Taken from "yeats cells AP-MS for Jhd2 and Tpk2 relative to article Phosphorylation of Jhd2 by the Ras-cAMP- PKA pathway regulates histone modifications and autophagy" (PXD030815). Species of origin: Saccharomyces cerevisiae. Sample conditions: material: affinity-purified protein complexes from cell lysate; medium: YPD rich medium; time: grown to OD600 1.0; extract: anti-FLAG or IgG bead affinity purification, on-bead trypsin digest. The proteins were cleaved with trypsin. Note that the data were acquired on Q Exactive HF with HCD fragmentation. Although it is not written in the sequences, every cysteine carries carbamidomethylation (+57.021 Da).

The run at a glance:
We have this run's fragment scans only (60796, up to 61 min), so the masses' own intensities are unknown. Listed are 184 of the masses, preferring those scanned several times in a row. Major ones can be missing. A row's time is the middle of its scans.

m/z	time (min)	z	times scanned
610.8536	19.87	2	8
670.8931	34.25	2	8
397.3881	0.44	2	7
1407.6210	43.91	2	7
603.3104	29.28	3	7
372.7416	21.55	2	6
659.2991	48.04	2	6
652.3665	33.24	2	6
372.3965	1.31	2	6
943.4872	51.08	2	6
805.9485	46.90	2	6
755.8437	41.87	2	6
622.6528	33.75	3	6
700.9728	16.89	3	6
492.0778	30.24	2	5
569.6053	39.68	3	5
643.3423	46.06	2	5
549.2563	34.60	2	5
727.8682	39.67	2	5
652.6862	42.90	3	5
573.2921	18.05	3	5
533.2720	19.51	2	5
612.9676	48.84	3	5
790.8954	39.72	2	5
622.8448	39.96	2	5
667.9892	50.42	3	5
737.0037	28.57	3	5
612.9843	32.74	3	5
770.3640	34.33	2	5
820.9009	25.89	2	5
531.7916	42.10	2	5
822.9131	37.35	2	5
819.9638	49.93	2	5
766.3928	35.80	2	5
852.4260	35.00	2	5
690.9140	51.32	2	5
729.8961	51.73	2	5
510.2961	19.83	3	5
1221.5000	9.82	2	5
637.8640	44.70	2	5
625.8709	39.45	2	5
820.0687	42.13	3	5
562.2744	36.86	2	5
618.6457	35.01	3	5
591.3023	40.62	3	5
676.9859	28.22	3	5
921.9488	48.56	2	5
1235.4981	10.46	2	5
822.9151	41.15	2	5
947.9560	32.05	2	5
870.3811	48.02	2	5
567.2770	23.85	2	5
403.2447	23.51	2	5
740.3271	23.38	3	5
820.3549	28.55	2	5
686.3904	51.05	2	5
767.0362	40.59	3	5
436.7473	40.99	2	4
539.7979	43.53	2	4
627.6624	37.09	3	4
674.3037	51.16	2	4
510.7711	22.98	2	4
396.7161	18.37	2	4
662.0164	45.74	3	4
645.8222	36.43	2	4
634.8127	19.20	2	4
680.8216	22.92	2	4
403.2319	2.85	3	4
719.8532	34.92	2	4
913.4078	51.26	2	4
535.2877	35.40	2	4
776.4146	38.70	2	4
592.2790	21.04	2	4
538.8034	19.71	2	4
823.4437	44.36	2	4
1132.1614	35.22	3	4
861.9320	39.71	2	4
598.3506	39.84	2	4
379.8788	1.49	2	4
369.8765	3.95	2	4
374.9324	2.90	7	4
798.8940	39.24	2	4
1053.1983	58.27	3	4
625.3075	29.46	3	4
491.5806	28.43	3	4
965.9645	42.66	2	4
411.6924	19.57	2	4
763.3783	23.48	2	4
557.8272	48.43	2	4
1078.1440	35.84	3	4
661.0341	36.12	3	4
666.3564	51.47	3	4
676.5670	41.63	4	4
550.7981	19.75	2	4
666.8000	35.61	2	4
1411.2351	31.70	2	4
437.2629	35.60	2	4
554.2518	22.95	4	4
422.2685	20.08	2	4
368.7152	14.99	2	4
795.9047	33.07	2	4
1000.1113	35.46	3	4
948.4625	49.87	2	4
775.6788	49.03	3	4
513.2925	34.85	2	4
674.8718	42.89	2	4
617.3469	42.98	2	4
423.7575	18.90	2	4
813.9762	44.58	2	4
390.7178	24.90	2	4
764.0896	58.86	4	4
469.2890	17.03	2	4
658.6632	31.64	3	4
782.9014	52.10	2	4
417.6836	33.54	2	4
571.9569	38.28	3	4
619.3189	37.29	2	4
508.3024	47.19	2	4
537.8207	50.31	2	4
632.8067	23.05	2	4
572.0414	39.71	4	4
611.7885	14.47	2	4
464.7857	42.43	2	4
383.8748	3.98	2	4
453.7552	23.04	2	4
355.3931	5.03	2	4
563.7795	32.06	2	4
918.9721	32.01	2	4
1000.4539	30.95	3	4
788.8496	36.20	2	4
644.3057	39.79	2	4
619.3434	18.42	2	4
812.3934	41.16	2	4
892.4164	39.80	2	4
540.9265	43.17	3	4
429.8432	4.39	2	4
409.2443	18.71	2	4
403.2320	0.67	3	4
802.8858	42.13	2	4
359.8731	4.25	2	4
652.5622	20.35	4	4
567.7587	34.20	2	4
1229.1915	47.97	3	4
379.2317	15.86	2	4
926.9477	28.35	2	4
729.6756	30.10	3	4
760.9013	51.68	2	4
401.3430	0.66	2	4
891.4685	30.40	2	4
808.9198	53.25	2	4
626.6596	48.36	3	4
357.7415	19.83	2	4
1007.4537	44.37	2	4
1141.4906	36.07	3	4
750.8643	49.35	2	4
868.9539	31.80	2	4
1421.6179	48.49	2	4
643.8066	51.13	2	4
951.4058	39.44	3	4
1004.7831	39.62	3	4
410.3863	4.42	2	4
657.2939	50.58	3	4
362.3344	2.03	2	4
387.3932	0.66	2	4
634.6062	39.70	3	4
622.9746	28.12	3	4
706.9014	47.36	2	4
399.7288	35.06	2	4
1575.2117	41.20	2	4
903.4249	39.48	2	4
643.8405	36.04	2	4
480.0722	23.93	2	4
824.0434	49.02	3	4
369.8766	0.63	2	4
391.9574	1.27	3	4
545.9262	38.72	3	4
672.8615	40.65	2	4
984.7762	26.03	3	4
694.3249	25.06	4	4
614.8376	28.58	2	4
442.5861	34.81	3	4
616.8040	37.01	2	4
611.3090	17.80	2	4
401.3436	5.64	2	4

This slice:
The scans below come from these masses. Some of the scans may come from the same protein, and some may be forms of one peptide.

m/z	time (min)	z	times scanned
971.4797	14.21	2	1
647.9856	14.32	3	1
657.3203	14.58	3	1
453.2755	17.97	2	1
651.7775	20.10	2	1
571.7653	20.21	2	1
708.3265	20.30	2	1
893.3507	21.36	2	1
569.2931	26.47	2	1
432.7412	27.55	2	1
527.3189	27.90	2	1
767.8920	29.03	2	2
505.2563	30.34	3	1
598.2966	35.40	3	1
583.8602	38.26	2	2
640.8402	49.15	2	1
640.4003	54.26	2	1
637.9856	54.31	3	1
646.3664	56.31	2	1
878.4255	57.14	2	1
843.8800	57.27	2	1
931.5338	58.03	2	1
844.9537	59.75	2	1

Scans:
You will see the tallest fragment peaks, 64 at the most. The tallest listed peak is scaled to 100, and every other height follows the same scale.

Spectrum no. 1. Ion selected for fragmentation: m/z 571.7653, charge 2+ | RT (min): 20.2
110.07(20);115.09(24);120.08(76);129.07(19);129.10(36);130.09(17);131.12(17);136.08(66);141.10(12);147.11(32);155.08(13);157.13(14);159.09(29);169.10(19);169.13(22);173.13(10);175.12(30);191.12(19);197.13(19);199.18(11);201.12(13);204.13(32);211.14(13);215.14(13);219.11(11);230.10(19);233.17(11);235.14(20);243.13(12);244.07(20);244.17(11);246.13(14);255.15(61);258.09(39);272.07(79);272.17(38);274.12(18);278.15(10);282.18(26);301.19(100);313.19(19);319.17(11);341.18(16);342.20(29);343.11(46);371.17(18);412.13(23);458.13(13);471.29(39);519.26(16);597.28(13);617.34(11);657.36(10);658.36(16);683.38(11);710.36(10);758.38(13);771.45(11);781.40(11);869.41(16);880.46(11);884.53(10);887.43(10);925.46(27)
Ions assigned: {"129.10": "y1-H2O", "130.09": "y1-NH3", "136.08": "immonium Y", "147.11": "y1", "246.13": "a2", "274.12": "b2", "278.15": "y2", "869.41": "y7"}
Proposed peptide: ICEAYDIMK (very low, 35%)

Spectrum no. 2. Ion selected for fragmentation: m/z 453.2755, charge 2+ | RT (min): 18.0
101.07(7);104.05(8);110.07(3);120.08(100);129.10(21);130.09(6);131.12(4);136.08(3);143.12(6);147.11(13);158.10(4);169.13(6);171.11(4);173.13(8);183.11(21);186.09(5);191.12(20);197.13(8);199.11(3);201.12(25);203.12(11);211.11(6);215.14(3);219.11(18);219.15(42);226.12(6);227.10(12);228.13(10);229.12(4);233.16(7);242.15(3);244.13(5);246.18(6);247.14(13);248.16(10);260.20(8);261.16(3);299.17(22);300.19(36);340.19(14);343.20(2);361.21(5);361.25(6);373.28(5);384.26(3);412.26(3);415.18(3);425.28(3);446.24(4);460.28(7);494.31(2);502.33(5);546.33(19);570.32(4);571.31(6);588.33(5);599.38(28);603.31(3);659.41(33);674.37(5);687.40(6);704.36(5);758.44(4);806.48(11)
Ions assigned: {"101.07": "immonium Q", "120.08": "immonium F", "129.10": "y1-H2O", "130.09": "y1-NH3", "147.11": "y1", "219.15": "a2", "247.14": "b2", "248.16": "y2", "299.17": "internal LGQ", "343.20": "internal QIT", "361.25": "y3", "412.26": "internal LGQI", "446.24": "internal FLGQ", "546.33": "y5", "659.41": "y6", "806.48": "y7"}
Proposed peptide: VFLGQITK (very high, 99%)

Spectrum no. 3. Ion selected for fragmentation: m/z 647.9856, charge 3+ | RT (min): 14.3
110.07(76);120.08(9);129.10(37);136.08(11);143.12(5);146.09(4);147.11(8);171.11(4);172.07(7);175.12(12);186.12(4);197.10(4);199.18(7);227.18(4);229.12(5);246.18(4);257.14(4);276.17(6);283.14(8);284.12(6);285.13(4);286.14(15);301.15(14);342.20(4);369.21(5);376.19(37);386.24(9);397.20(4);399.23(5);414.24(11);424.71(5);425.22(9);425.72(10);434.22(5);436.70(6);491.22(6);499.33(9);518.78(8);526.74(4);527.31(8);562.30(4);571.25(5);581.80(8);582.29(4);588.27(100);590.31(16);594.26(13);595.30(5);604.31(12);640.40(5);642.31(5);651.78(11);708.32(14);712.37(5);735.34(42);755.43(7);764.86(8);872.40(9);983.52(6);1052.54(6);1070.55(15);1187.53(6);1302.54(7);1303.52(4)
Ions assigned: {"110.07": "immonium H", "120.08": "immonium F", "172.07": "internal GN", "175.12": "y1", "186.12": "b2", "199.18": "internal II-CO", "227.18": "internal II", "283.14": "b3-H2O", "284.12": "b3-NH3", "286.14": "internal GDI", "301.15": "b3", "369.21": "b7-H2O 2+", "376.19": "y3", "386.24": "a4", "397.20": "b4-NH3", "399.23": "internal GDII", "414.24": "b4", "436.70": "y7 2+", "491.22": "y4", "499.33": "a5", "527.31": "b5", "571.25": "y5-NH3", "588.27": "y5", "594.26": "y11 2+", "595.30": "b12-H2O 2+", "604.31": "b12 2+", "640.40": "b6", "642.31": "p-NH3 3+", "651.78": "y12 2+", "708.32": "y13 2+", "735.34": "y6", "755.43": "b7", "764.86": "y14 2+", "872.40": "y7", "983.52": "b10", "1052.54": "b11-H2O", "1070.55": "b11", "1187.53": "y11", "1302.54": "y12"}
Proposed peptide: KGDIIIDGGNSHFPDSNR (very high, 99%)

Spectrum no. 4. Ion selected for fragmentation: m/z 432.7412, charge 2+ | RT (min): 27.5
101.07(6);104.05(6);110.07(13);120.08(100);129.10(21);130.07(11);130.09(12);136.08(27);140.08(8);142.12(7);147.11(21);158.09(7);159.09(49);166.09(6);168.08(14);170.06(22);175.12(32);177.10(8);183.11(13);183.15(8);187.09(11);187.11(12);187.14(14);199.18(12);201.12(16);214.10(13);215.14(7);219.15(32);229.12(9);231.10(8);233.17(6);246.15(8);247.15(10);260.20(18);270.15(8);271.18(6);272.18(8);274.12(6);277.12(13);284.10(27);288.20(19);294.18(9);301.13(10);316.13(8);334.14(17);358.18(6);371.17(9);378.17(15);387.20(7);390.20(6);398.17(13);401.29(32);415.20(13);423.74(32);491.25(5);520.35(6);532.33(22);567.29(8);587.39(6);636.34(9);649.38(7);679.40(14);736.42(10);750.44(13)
Ions assigned: {"101.07": "a1", "104.05": "immonium M", "120.08": "immonium F", "158.09": "a2", "168.08": "b2-H2O", "175.12": "y1", "271.18": "y2-NH3", "288.20": "y2", "316.13": "b3-NH3", "401.29": "y3", "423.74": "p-H2O 2+", "532.33": "y4", "679.40": "y5", "736.42": "y6"}
Proposed peptide: QGFMLIR (very high, 99%)

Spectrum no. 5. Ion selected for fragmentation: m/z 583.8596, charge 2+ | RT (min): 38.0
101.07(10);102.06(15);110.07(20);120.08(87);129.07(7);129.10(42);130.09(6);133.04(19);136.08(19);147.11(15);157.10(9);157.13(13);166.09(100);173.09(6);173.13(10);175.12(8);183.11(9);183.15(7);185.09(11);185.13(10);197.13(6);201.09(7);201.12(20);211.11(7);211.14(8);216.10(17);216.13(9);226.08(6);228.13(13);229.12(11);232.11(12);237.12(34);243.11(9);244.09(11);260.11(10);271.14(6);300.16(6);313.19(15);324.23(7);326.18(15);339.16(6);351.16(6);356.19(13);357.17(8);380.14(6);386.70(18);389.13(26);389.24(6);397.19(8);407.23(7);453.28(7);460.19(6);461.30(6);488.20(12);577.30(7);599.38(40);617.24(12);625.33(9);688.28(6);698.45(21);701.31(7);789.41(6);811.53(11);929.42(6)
Ions assigned: {"101.07": "immonium Q", "102.06": "immonium E", "129.10": "y1-H2O", "130.09": "y1-NH3", "147.11": "y1", "211.11": "b2-NH3", "228.13": "b2", "356.19": "b3", "389.24": "y3", "461.30": "y8-H2O 2+", "599.38": "y5", "698.45": "y6", "811.53": "y7"}
Proposed peptide: INQIVPLLEK (very high, 99%)

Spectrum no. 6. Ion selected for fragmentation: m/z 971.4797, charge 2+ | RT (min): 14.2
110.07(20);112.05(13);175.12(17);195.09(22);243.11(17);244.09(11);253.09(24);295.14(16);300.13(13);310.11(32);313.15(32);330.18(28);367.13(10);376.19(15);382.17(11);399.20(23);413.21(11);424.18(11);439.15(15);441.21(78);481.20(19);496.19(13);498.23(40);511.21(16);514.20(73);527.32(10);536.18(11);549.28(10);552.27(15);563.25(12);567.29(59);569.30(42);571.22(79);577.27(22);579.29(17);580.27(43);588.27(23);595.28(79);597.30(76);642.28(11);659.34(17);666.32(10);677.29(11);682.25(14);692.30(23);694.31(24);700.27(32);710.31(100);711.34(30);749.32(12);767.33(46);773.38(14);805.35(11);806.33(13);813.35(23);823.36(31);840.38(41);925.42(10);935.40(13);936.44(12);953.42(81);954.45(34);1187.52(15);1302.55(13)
Same neutral mass as scan 3, at another charge and at about the same time. Shared peaks include that scan's b5, y1, y3, y5, y11 and y12.
Ions assigned: {"110.07": "immonium H", "175.12": "y1", "376.19": "y3", "527.32": "b5", "588.27": "y5", "1187.52": "y11", "1302.55": "y12"}
Proposed peptide: KGDIIIDGGNSHFPDSNR (low, 60%)

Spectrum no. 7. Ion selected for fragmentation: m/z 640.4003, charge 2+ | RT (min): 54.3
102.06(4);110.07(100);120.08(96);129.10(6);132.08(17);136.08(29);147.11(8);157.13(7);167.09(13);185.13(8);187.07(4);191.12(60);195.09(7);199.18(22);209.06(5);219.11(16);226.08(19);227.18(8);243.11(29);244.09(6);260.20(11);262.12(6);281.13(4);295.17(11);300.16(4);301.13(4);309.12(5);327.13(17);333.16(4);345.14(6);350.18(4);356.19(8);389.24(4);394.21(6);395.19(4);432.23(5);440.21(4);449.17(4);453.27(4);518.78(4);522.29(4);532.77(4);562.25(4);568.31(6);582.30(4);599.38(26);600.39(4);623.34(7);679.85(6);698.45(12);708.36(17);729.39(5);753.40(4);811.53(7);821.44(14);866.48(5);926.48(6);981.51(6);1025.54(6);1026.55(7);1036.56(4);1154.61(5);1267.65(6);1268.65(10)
Against scan 5, this peptide measures about 113.08 Da heavier. Recurring here: scan 5's y1, y3, y5, y6 and y7.
Ions assigned: {"102.06": "immonium E", "129.10": "y1-H2O", "147.11": "y1", "199.18": "a2", "227.18": "b2", "389.24": "y3", "599.38": "y5", "698.45": "y6", "811.53": "y7"}
Proposed peptide: LINQIVPLLEK (moderate, 80%)

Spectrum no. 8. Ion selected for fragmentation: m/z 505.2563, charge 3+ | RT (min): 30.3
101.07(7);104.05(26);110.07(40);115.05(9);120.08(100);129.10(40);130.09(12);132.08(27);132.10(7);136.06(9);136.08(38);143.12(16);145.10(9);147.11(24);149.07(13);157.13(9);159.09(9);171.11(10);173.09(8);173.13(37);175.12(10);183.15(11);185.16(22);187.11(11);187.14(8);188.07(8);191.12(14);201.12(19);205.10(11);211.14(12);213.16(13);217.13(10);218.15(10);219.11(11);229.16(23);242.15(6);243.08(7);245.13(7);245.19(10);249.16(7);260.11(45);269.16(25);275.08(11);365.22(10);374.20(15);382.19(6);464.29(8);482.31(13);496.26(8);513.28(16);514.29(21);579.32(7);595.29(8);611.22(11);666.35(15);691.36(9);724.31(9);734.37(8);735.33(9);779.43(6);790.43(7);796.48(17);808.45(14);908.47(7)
Ions assigned: {"115.05": "b2", "120.08": "immonium F", "129.10": "y1-H2O", "130.09": "y1-NH3", "147.11": "y1", "201.12": "y2-NH3", "218.15": "y2", "365.22": "y3", "464.29": "y4", "579.32": "y5", "666.35": "y6", "691.36": "y12-H2O 2+", "735.33": "b7", "779.43": "y7", "908.47": "y8"}
Proposed peptide: GGFTDKEISDVFAK (very high, 99%)

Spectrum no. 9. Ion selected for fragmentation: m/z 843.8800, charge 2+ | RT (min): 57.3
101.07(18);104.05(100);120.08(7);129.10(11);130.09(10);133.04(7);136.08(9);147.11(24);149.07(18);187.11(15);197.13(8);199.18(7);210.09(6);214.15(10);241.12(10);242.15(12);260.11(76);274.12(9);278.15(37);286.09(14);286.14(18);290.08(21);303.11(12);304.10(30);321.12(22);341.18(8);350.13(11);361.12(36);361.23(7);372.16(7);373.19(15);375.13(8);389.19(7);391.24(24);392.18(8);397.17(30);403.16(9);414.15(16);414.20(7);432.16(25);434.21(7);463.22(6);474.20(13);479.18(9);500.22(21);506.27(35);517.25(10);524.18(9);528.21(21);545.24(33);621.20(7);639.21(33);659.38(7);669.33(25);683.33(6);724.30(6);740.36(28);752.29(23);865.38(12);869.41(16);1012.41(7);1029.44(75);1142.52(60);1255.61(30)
Ions assigned: {"101.07": "immonium Q", "104.05": "immonium M", "129.10": "y1-H2O", "130.09": "y1-NH3", "133.04": "immonium C(cam)", "136.08": "immonium Y", "147.11": "y1", "214.15": "internal QL-CO", "242.15": "internal QL", "260.11": "internal MQ", "274.12": "internal IC", "278.15": "y2", "286.09": "b3-H2O", "290.08": "internal CE", "304.10": "b3", "350.13": "internal AYD", "361.12": "internal CEA", "373.19": "internal MQL", "375.13": "internal DMQ", "391.24": "y3", "392.18": "internal YDI", "403.16": "internal ICE", "414.15": "b4-H2O", "432.16": "b4", "463.22": "internal AYDI", "474.20": "internal ICEA", "479.18": "internal EAYD", "506.27": "y4", "517.25": "a5", "524.18": "internal CEAY", "528.21": "b5-NH3", "545.24": "b5", "669.33": "y5", "683.33": "y11-H2O 2+", "740.36": "y6", "869.41": "y7", "1012.41": "y8-NH3", "1029.44": "y8", "1142.52": "y9", "1255.61": "y10"}
Proposed peptide: GDMQLICEAYDIMK (very high, 99%)

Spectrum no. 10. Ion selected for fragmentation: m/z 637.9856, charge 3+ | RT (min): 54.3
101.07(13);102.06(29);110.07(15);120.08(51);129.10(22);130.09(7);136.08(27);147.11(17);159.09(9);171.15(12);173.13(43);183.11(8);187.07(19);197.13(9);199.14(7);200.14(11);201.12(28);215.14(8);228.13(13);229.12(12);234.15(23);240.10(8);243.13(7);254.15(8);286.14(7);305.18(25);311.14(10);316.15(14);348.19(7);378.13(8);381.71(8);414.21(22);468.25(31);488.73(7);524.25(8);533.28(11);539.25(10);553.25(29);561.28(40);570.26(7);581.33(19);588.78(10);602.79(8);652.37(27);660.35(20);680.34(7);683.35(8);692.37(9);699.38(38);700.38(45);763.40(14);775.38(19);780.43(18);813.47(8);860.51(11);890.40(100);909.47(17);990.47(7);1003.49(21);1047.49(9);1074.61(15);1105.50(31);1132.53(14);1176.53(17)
Ions assigned: {"101.07": "immonium Q", "102.06": "immonium E", "120.08": "immonium F", "129.10": "y1-H2O", "130.09": "y1-NH3", "136.08": "immonium Y", "147.11": "y1", "201.12": "internal DL-CO", "215.14": "internal LE-CO", "229.12": "internal DL", "234.15": "y2", "243.13": "internal LE", "305.18": "y3", "348.19": "internal ALY", "381.71": "y7-H2O 2+", "414.21": "b3", "468.25": "y4", "533.28": "a4", "561.28": "b4", "581.33": "y5", "652.37": "y6", "660.35": "b5", "763.40": "y7-NH3", "775.38": "b6", "780.43": "y7", "890.40": "b7", "909.47": "y8", "1003.49": "b8", "1132.53": "b9"}
Proposed peptide: REQFVDDLEQALYASK (very high, 99%)

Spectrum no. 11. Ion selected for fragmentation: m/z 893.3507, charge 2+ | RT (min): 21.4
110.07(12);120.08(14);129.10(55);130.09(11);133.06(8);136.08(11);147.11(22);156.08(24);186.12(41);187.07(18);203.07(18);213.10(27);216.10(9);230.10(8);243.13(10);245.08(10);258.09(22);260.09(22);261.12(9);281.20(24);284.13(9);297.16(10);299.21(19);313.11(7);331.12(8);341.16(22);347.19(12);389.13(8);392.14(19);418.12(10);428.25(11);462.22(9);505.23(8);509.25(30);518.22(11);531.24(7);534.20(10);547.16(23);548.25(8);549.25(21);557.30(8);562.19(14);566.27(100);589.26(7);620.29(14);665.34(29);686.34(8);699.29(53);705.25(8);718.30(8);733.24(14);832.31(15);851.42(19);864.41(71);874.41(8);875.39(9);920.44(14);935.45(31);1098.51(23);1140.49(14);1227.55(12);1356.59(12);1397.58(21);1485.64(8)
Ions assigned: {"110.07": "immonium H", "156.08": "y1", "203.07": "b2", "213.10": "y2", "260.09": "b3", "284.13": "y3", "297.16": "internal PAGA", "341.16": "y4", "389.13": "b4", "418.12": "internal PCC", "509.25": "y6", "547.16": "internal EPCC", "566.27": "y7", "665.34": "y8", "699.29": "y13 2+", "733.24": "internal PCCEW", "832.31": "internal PCCEWV", "851.42": "y9", "1140.49": "y11", "1397.58": "y13"}
Proposed peptide: SDGEPCCEWVGPAGAGH (very high, 99%)

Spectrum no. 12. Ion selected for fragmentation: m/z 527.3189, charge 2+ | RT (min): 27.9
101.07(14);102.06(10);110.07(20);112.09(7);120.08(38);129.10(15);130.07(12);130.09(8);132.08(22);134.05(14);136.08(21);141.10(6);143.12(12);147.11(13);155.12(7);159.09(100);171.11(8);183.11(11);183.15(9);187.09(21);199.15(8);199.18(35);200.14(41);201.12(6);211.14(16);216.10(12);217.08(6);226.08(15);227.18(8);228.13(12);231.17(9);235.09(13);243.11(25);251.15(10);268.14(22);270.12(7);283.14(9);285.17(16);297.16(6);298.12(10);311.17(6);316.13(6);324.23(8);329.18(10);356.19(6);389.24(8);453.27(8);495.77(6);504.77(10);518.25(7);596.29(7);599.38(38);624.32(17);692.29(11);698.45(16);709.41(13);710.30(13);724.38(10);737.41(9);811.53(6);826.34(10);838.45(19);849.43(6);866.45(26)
Relative to scan 5, this peptide measures about 113.08 Da lighter. Recurring here: that scan's y1, y3, y5, y6 and y7. Moved by the same mass: scan 5's b3 to 243.11 (b2 here).
Ions assigned: {"101.07": "immonium Q", "102.06": "immonium E", "129.10": "y1-H2O", "130.09": "y1-NH3", "147.11": "y1", "226.08": "b2-NH3", "243.11": "b2", "356.19": "b3", "389.24": "y3", "599.38": "y5", "698.45": "y6", "811.53": "y7"}
Proposed peptide: NQIVPLLEK (moderate, 80%)

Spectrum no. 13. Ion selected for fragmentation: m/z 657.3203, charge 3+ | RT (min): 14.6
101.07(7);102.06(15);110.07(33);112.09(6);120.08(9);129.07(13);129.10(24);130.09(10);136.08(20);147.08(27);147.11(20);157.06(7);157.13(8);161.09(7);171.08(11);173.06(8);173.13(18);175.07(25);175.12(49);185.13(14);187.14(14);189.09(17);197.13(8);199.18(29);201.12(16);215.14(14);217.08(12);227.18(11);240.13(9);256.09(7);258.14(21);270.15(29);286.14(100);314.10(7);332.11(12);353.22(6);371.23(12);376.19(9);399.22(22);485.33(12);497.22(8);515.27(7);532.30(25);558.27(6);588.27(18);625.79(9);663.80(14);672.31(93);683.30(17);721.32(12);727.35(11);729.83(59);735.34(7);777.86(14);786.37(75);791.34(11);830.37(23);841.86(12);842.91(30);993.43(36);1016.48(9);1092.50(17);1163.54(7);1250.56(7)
Ions assigned: {"110.07": "immonium H", "112.09": "immonium R-NH3", "120.08": "immonium F", "173.06": "b2", "175.12": "y1", "199.18": "internal II-CO", "227.18": "internal II", "258.14": "a3", "286.14": "b3", "399.22": "b4", "497.22": "internal HFPD", "515.27": "y4-NH3", "532.30": "y4", "558.27": "y9 2+", "663.80": "y12-NH3 2+", "672.31": "y12 2+", "721.32": "y13-NH3 2+", "727.35": "y6-NH3", "729.83": "y13 2+", "777.86": "y14-NH3 2+", "786.37": "y14 2+", "842.91": "y15 2+"}
Proposed peptide: GDIIIDGGNSHFPDSNRR (high, 90%)

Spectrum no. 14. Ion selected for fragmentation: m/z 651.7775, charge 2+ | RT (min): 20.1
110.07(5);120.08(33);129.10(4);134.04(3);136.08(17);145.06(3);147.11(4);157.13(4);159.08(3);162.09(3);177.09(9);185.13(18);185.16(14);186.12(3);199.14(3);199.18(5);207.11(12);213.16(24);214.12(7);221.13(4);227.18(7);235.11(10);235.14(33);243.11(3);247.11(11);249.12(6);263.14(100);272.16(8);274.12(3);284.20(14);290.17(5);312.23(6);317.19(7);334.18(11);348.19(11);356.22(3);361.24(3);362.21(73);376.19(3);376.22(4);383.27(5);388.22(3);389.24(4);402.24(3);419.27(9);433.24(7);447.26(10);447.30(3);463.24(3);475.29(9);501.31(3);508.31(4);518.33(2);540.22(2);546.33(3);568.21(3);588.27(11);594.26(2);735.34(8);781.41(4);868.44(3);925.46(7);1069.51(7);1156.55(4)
Ions assigned: {"110.07": "immonium H", "120.08": "immonium F", "145.06": "a2", "376.19": "y3", "540.22": "a6", "568.21": "b6", "588.27": "y5", "594.26": "y11 2+", "735.34": "y6"}
Proposed peptide: DGGNSHFPDSNR (low, 40%)

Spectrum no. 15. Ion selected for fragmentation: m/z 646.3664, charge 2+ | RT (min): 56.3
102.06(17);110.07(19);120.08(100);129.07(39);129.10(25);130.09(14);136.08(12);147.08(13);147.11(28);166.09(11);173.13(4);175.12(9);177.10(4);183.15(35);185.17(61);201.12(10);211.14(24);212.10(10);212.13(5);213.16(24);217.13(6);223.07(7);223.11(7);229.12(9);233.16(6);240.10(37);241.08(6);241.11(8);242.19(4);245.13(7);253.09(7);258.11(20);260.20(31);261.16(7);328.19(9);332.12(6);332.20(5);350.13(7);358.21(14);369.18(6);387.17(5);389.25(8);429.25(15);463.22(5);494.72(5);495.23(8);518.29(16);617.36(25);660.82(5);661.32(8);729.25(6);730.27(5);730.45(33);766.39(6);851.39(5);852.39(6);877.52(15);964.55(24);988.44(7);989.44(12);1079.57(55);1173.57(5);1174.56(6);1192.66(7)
Ions assigned: {"102.06": "immonium E", "120.08": "immonium F", "175.12": "y1", "185.17": "a2", "213.16": "b2", "328.19": "b3", "332.12": "internal DSF-H2O", "350.13": "internal DSF", "389.25": "y3", "463.22": "internal LDSF", "518.29": "y4", "617.36": "y5", "730.45": "y6", "877.52": "y7", "964.55": "y8", "1079.57": "y9", "1192.66": "y10"}
Proposed peptide: VLDSFLVEITR (very high, 99%)

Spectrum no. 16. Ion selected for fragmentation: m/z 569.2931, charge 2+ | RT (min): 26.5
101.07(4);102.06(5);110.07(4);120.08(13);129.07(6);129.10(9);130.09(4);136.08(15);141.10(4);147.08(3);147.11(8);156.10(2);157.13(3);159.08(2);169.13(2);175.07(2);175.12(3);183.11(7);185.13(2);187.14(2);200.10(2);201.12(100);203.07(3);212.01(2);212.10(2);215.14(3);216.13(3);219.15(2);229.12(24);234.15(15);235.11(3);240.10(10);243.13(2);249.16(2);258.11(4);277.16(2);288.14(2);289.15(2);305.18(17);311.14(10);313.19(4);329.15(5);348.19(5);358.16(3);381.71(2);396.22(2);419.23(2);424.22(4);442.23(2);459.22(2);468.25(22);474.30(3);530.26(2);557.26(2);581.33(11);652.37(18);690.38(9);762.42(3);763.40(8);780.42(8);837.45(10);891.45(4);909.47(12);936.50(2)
Against scan 10, this peptide measures about 774.36 Da lighter. Recurring here: scan 10's y1, y2, y3, y4, y5, y6, y7 and y8. Moved by the same mass: scan 10's b8 to 229.12 (b2 here), b9 to 358.16 (b3 here).
Ions assigned: {"101.07": "immonium Q", "102.06": "immonium E", "129.10": "y1-H2O", "130.09": "y1-NH3", "136.08": "immonium Y", "147.11": "y1", "157.13": "internal AL-CO", "159.08": "internal AS", "185.13": "internal AL", "200.10": "internal QA", "201.12": "a2", "215.14": "internal LE-CO", "216.13": "y2-H2O", "229.12": "b2", "234.15": "y2", "235.11": "internal YA", "240.10": "internal EQ-H2O", "243.13": "internal LE", "249.16": "internal LY-CO", "258.11": "internal EQ", "277.16": "internal LY", "305.18": "y3", "311.14": "internal EQA-H2O", "313.19": "internal QAL", "329.15": "internal EQA", "348.19": "internal ALY", "358.16": "b3", "381.71": "y7-H2O 2+", "419.23": "internal ALYA", "442.23": "internal LEQA", "468.25": "y4", "557.26": "b5", "581.33": "y5", "652.37": "y6", "762.42": "y7-H2O", "763.40": "y7-NH3", "780.42": "y7", "891.45": "y8-H2O", "909.47": "y8"}
Proposed peptide: DLEQALYASK (very high, 99%)

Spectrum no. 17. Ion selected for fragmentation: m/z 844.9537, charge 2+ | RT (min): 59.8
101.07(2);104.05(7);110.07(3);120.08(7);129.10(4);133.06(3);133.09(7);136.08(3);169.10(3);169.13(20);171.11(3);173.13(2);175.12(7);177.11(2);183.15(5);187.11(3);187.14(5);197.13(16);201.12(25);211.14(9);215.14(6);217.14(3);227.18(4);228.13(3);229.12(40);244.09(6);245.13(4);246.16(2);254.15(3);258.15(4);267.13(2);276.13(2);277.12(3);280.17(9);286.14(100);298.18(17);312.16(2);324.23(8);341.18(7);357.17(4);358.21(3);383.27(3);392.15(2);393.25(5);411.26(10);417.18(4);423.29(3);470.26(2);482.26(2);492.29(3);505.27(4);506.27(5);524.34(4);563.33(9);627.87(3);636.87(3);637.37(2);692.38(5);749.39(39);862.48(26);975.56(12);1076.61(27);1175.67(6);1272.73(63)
Ions assigned: {"104.05": "immonium M", "120.08": "immonium F", "169.13": "internal PV-CO", "171.11": "internal LG", "175.12": "y1", "187.14": "internal TL-CO", "197.13": "internal PV", "201.12": "a2", "215.14": "internal TL", "227.18": "internal LI", "229.12": "b2", "246.16": "y2", "258.15": "a3", "280.17": "internal PVT-H2O", "286.14": "b3", "298.18": "internal PVT", "357.17": "internal GEAV", "411.26": "internal PVTL", "417.18": "b4", "492.29": "y4", "524.34": "internal PVTLI", "563.33": "y5", "627.87": "y12-H2O 2+", "636.87": "y12 2+", "692.38": "y6", "749.39": "y7", "862.48": "y8", "975.56": "y9", "1076.61": "y10", "1175.67": "y11", "1272.73": "y12"}
Proposed peptide: DLGMPVTLIGEAVFAR (very high, 99%)

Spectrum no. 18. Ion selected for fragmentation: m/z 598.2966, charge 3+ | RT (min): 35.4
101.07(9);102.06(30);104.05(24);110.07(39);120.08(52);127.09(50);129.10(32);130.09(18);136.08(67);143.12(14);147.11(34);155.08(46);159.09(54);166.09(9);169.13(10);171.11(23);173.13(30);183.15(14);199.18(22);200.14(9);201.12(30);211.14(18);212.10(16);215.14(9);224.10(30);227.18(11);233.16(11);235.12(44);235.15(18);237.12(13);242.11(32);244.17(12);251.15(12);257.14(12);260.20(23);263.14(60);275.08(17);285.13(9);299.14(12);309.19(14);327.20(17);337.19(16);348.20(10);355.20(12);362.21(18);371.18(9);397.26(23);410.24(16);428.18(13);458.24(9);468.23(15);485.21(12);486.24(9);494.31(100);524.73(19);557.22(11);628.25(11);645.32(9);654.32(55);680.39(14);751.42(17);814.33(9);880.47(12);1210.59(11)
Ions assigned: {"102.06": "immonium E", "104.05": "immonium M", "110.07": "immonium H", "127.09": "a2", "129.10": "y1-H2O", "130.09": "y1-NH3", "147.11": "y1", "155.08": "b2", "159.09": "immonium W", "173.13": "internal SL-CO", "201.12": "internal SL", "212.10": "internal PGG", "224.10": "b3-H2O", "235.12": "internal PH", "242.11": "b3", "251.15": "internal HI", "260.20": "y2", "299.14": "internal PGGS", "327.20": "a4", "337.19": "b4-H2O", "348.20": "internal PHI", "355.20": "b4", "397.26": "y3", "428.18": "internal PGGSE", "458.24": "a5", "468.23": "b5-H2O", "486.24": "b5", "494.31": "y4", "557.22": "internal PGGSEE", "645.32": "y12-H2O 2+", "654.32": "y12 2+", "680.39": "y5", "751.42": "y6", "880.47": "y7", "1210.59": "y11"}
Proposed peptide: GPSLMPGGSEEAWPHIK (very high, 99%)

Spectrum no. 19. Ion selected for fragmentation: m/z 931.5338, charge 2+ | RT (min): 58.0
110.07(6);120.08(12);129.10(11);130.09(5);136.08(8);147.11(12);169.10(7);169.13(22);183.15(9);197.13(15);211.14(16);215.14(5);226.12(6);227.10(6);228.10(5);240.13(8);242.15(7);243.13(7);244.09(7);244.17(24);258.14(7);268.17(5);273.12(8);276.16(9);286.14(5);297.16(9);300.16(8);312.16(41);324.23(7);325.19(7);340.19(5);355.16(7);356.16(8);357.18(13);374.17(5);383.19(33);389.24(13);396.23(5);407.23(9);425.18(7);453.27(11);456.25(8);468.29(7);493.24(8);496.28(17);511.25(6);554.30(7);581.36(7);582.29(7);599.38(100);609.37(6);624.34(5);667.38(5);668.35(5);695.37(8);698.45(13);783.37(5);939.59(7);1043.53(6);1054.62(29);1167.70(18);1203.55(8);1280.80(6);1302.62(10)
Against scan 5, the neutral mass is about 695.35 Da heavier. The peaks in common include that scan's y1, y3, y5 and y6.
Ions assigned: {"129.10": "y1-H2O", "130.09": "y1-NH3", "147.11": "y1", "226.12": "internal GAP", "258.14": "y2-H2O", "268.17": "internal APV", "276.16": "y2", "286.14": "internal VDA", "297.16": "b4", "300.16": "internal DAL", "312.16": "internal PVD", "324.23": "internal PLL", "325.19": "internal GAPV", "357.18": "internal IN(deam)Q", "383.19": "internal APVD", "389.24": "y3", "396.23": "b5", "453.27": "internal PLLE", "456.25": "internal N(deam)QIV", "493.24": "b6-H2O", "496.28": "internal PVDAL", "511.25": "b6", "554.30": "a7", "581.36": "y5-H2O", "582.29": "b7", "599.38": "y5", "667.38": "a8", "695.37": "b8", "698.45": "y6", "939.59": "y8", "1054.62": "y9", "1167.70": "y10"}
Proposed peptide: AGAPVDALIN(deam)QIVPLLEK (very high, 98%)

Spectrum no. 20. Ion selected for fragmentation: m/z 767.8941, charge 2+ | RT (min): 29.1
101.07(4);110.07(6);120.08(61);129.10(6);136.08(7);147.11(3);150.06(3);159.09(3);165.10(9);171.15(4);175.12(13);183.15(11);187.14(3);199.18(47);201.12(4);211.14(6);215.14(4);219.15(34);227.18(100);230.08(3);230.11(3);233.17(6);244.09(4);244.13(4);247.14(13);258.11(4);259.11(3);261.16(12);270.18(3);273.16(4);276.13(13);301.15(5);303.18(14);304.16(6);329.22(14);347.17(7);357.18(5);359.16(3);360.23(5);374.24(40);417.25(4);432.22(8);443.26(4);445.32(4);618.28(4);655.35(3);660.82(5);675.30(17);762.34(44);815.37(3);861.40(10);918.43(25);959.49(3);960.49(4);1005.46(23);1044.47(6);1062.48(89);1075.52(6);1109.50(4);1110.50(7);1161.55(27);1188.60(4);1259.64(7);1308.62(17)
Ions assigned: {"120.08": "immonium F", "175.12": "y1", "199.18": "a2", "219.15": "internal FV-CO", "227.18": "b2", "233.17": "internal LF-CO", "244.09": "internal GGE", "244.13": "internal VGS", "247.14": "internal FV", "258.11": "internal EGA", "261.16": "internal LF", "301.15": "internal VGSG", "303.18": "y3", "304.16": "internal FVG", "360.23": "internal LFV", "374.24": "b3", "417.25": "internal LFVG", "432.22": "y4", "618.28": "y6", "675.30": "y7", "762.34": "y8", "861.40": "y9", "918.43": "y10", "1005.46": "y11", "1044.47": "y12-H2O", "1062.48": "y12", "1161.55": "y13", "1308.62": "y14"}
Proposed peptide: ILFVGSGVSGGEEGAR (very high, 99%)

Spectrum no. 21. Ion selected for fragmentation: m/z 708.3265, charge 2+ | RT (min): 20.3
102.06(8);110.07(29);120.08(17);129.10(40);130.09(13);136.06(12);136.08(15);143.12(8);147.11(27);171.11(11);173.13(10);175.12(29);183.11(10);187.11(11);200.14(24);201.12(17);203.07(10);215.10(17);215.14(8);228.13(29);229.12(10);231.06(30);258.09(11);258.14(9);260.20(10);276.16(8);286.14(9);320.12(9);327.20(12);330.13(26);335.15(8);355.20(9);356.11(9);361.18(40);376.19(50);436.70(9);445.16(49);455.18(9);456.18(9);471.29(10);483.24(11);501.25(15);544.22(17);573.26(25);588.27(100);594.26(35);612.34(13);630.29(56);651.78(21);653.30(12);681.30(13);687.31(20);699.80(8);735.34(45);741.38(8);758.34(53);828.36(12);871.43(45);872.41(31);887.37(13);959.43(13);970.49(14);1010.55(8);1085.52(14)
Compared with scan 3, the neutral mass is about 526.30 Da lighter. Recurring here: that scan's y1, y3, y5, y6, y7 2+, y11 2+ and y12 2+.
Ions assigned: {"110.07": "immonium H", "120.08": "immonium F", "175.12": "y1", "201.12": "a2", "229.12": "b2", "258.14": "a3", "286.14": "b3", "376.19": "y3", "436.70": "y7 2+", "588.27": "y5", "594.26": "y11 2+", "651.78": "y12 2+", "653.30": "a7", "681.30": "b7", "699.80": "p-NH3 2+", "735.34": "y6", "828.36": "b8", "959.43": "y8"}
Proposed peptide: IDGGNSHFPDSNR (high, 90%)

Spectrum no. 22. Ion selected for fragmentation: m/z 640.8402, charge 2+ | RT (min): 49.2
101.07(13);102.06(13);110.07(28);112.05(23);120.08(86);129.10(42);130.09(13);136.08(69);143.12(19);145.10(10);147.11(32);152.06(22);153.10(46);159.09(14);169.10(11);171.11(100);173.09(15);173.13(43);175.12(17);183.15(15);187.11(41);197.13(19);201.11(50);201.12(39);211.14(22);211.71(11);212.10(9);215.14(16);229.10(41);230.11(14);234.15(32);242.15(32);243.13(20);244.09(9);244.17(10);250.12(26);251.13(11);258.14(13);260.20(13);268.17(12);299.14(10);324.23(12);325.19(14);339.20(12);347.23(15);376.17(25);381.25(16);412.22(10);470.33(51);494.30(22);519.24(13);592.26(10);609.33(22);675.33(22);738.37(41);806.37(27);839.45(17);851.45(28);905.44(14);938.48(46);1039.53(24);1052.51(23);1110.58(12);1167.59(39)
Ions assigned: {"102.06": "immonium E", "120.08": "immonium F", "129.10": "y1-H2O", "130.09": "y1-NH3", "143.12": "a2", "147.11": "y1", "153.10": "b2-H2O", "171.11": "b2", "212.10": "internal GAT-H2O", "230.11": "internal GAT", "234.15": "y2", "242.15": "b3", "325.19": "b4-H2O", "347.23": "y3", "412.22": "b5-H2O", "494.30": "y4", "609.33": "y5", "738.37": "y6", "851.45": "y7", "938.48": "y8", "1039.53": "y9", "1110.58": "y10", "1167.59": "y11"}
Proposed peptide: IGATSIEDFISK (very high, 99%)

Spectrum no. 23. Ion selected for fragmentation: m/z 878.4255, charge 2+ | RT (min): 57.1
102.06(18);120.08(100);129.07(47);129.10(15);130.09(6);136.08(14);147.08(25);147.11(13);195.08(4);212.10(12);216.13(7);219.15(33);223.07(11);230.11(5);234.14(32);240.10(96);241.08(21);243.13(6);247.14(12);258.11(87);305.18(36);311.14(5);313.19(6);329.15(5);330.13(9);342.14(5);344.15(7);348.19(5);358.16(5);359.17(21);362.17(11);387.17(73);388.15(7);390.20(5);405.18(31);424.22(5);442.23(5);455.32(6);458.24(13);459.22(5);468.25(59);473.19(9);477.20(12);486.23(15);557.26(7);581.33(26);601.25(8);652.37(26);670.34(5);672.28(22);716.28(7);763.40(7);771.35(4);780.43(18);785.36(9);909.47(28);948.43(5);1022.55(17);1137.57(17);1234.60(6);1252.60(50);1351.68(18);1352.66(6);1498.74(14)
Compared with scan 10, this peptide measures about 156.10 Da lighter. Recurring here: scan 10's y1, y2, y3, y4, y5, y6, y7 and y8. Shifted by that mass: that scan's b3 to 258.11 (b2 here), b4 to 405.18 (b3 here).
Ions assigned: {"102.06": "a1", "120.08": "immonium F", "129.10": "y1-H2O", "130.09": "y1-NH3", "136.08": "immonium Y", "147.11": "y1", "216.13": "y2-H2O", "219.15": "internal FV-CO", "230.11": "a2", "234.14": "y2", "240.10": "b2-H2O", "241.08": "b2-NH3", "243.13": "internal LE", "247.14": "internal FV", "258.11": "b2", "305.18": "y3", "311.14": "internal EQA-H2O", "313.19": "internal QAL", "329.15": "internal EQA", "330.13": "internal VDD", "344.15": "internal DDL", "348.19": "internal ALY", "362.17": "internal FVD", "387.17": "b3-H2O", "388.15": "b3-NH3", "405.18": "b3", "442.23": "internal LEQA", "468.25": "y4", "473.19": "internal DDLE", "477.20": "internal FVDD", "486.23": "b4-H2O", "581.33": "y5", "652.37": "y6", "716.28": "b6-H2O", "763.40": "y7-NH3", "780.43": "y7", "909.47": "y8", "1022.55": "y9", "1137.57": "y10", "1234.60": "y11-H2O", "1252.60": "y11", "1351.68": "y12", "1498.74": "y13"}
Proposed peptide: EQFVDDLEQALYASK (very high, 99%)

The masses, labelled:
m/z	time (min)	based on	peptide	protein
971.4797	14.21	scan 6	KGDIIIDGGNSHFPDSNR (uncertain)	GND1, if the peptide is right
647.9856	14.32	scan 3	KGDIIIDGGNSHFPDSNR	GND1
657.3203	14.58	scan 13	GDIIIDGGNSHFPDSNRR	GND1
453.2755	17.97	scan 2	VFLGQITK	GND1
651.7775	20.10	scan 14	DGGNSHFPDSNR (only a guess)	GND1, if the peptide is right
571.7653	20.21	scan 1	ICEAYDIMK (only a guess)	GND1 (or a close relative), if the peptide is right
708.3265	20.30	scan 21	IDGGNSHFPDSNR	GND1
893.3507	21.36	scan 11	SDGEPCCEWVGPAGAGH	GND1
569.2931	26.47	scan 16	DLEQALYASK	GND1 (or a close relative)
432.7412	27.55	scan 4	QGFMLIR	GND1 (or a close relative)
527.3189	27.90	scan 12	NQIVPLLEK (uncertain)	GND1, if the peptide is right
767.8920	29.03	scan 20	ILFVGSGVSGGEEGAR	GND1
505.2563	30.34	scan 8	GGFTDKEISDVFAK	GND1
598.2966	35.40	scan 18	GPSLMPGGSEEAWPHIK	GND1
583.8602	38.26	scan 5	INQIVPLLEK	GND1
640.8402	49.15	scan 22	IGATSIEDFISK	GND1
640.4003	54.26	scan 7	LINQIVPLLEK (uncertain)	GND1, if the peptide is right
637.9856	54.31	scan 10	REQFVDDLEQALYASK	GND1
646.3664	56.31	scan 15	VLDSFLVEITR	GND1
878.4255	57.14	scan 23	EQFVDDLEQALYASK	GND1
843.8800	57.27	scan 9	GDMQLICEAYDIMK	GND1 (or a close relative)
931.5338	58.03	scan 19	AGAPVDALIN(deam)QIVPLLEK	GND1
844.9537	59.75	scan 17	DLGMPVTLIGEAVFAR	GND1 (or a close relative)

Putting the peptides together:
- Scans 2, 3, 4, 5, 8, 9, 10, 11, 13, 15, 16, 17, 18, 19, 20, 21, 22 and 23: 18 peptides of 6-phosphogluconate dehydrogenase, decarboxylating 1 (GND1, P38720). These scans cover residues 52-63, 76-111, 120-135, 137-153, 163-179, 191-204, 207-220, 225-235, 271-286, 315-330, 336-342 and 370-377 of its 489 residues. 4 of the peptides could also come from a close relative. Scans 1, 6, 7, 12 and 14 may belong here too.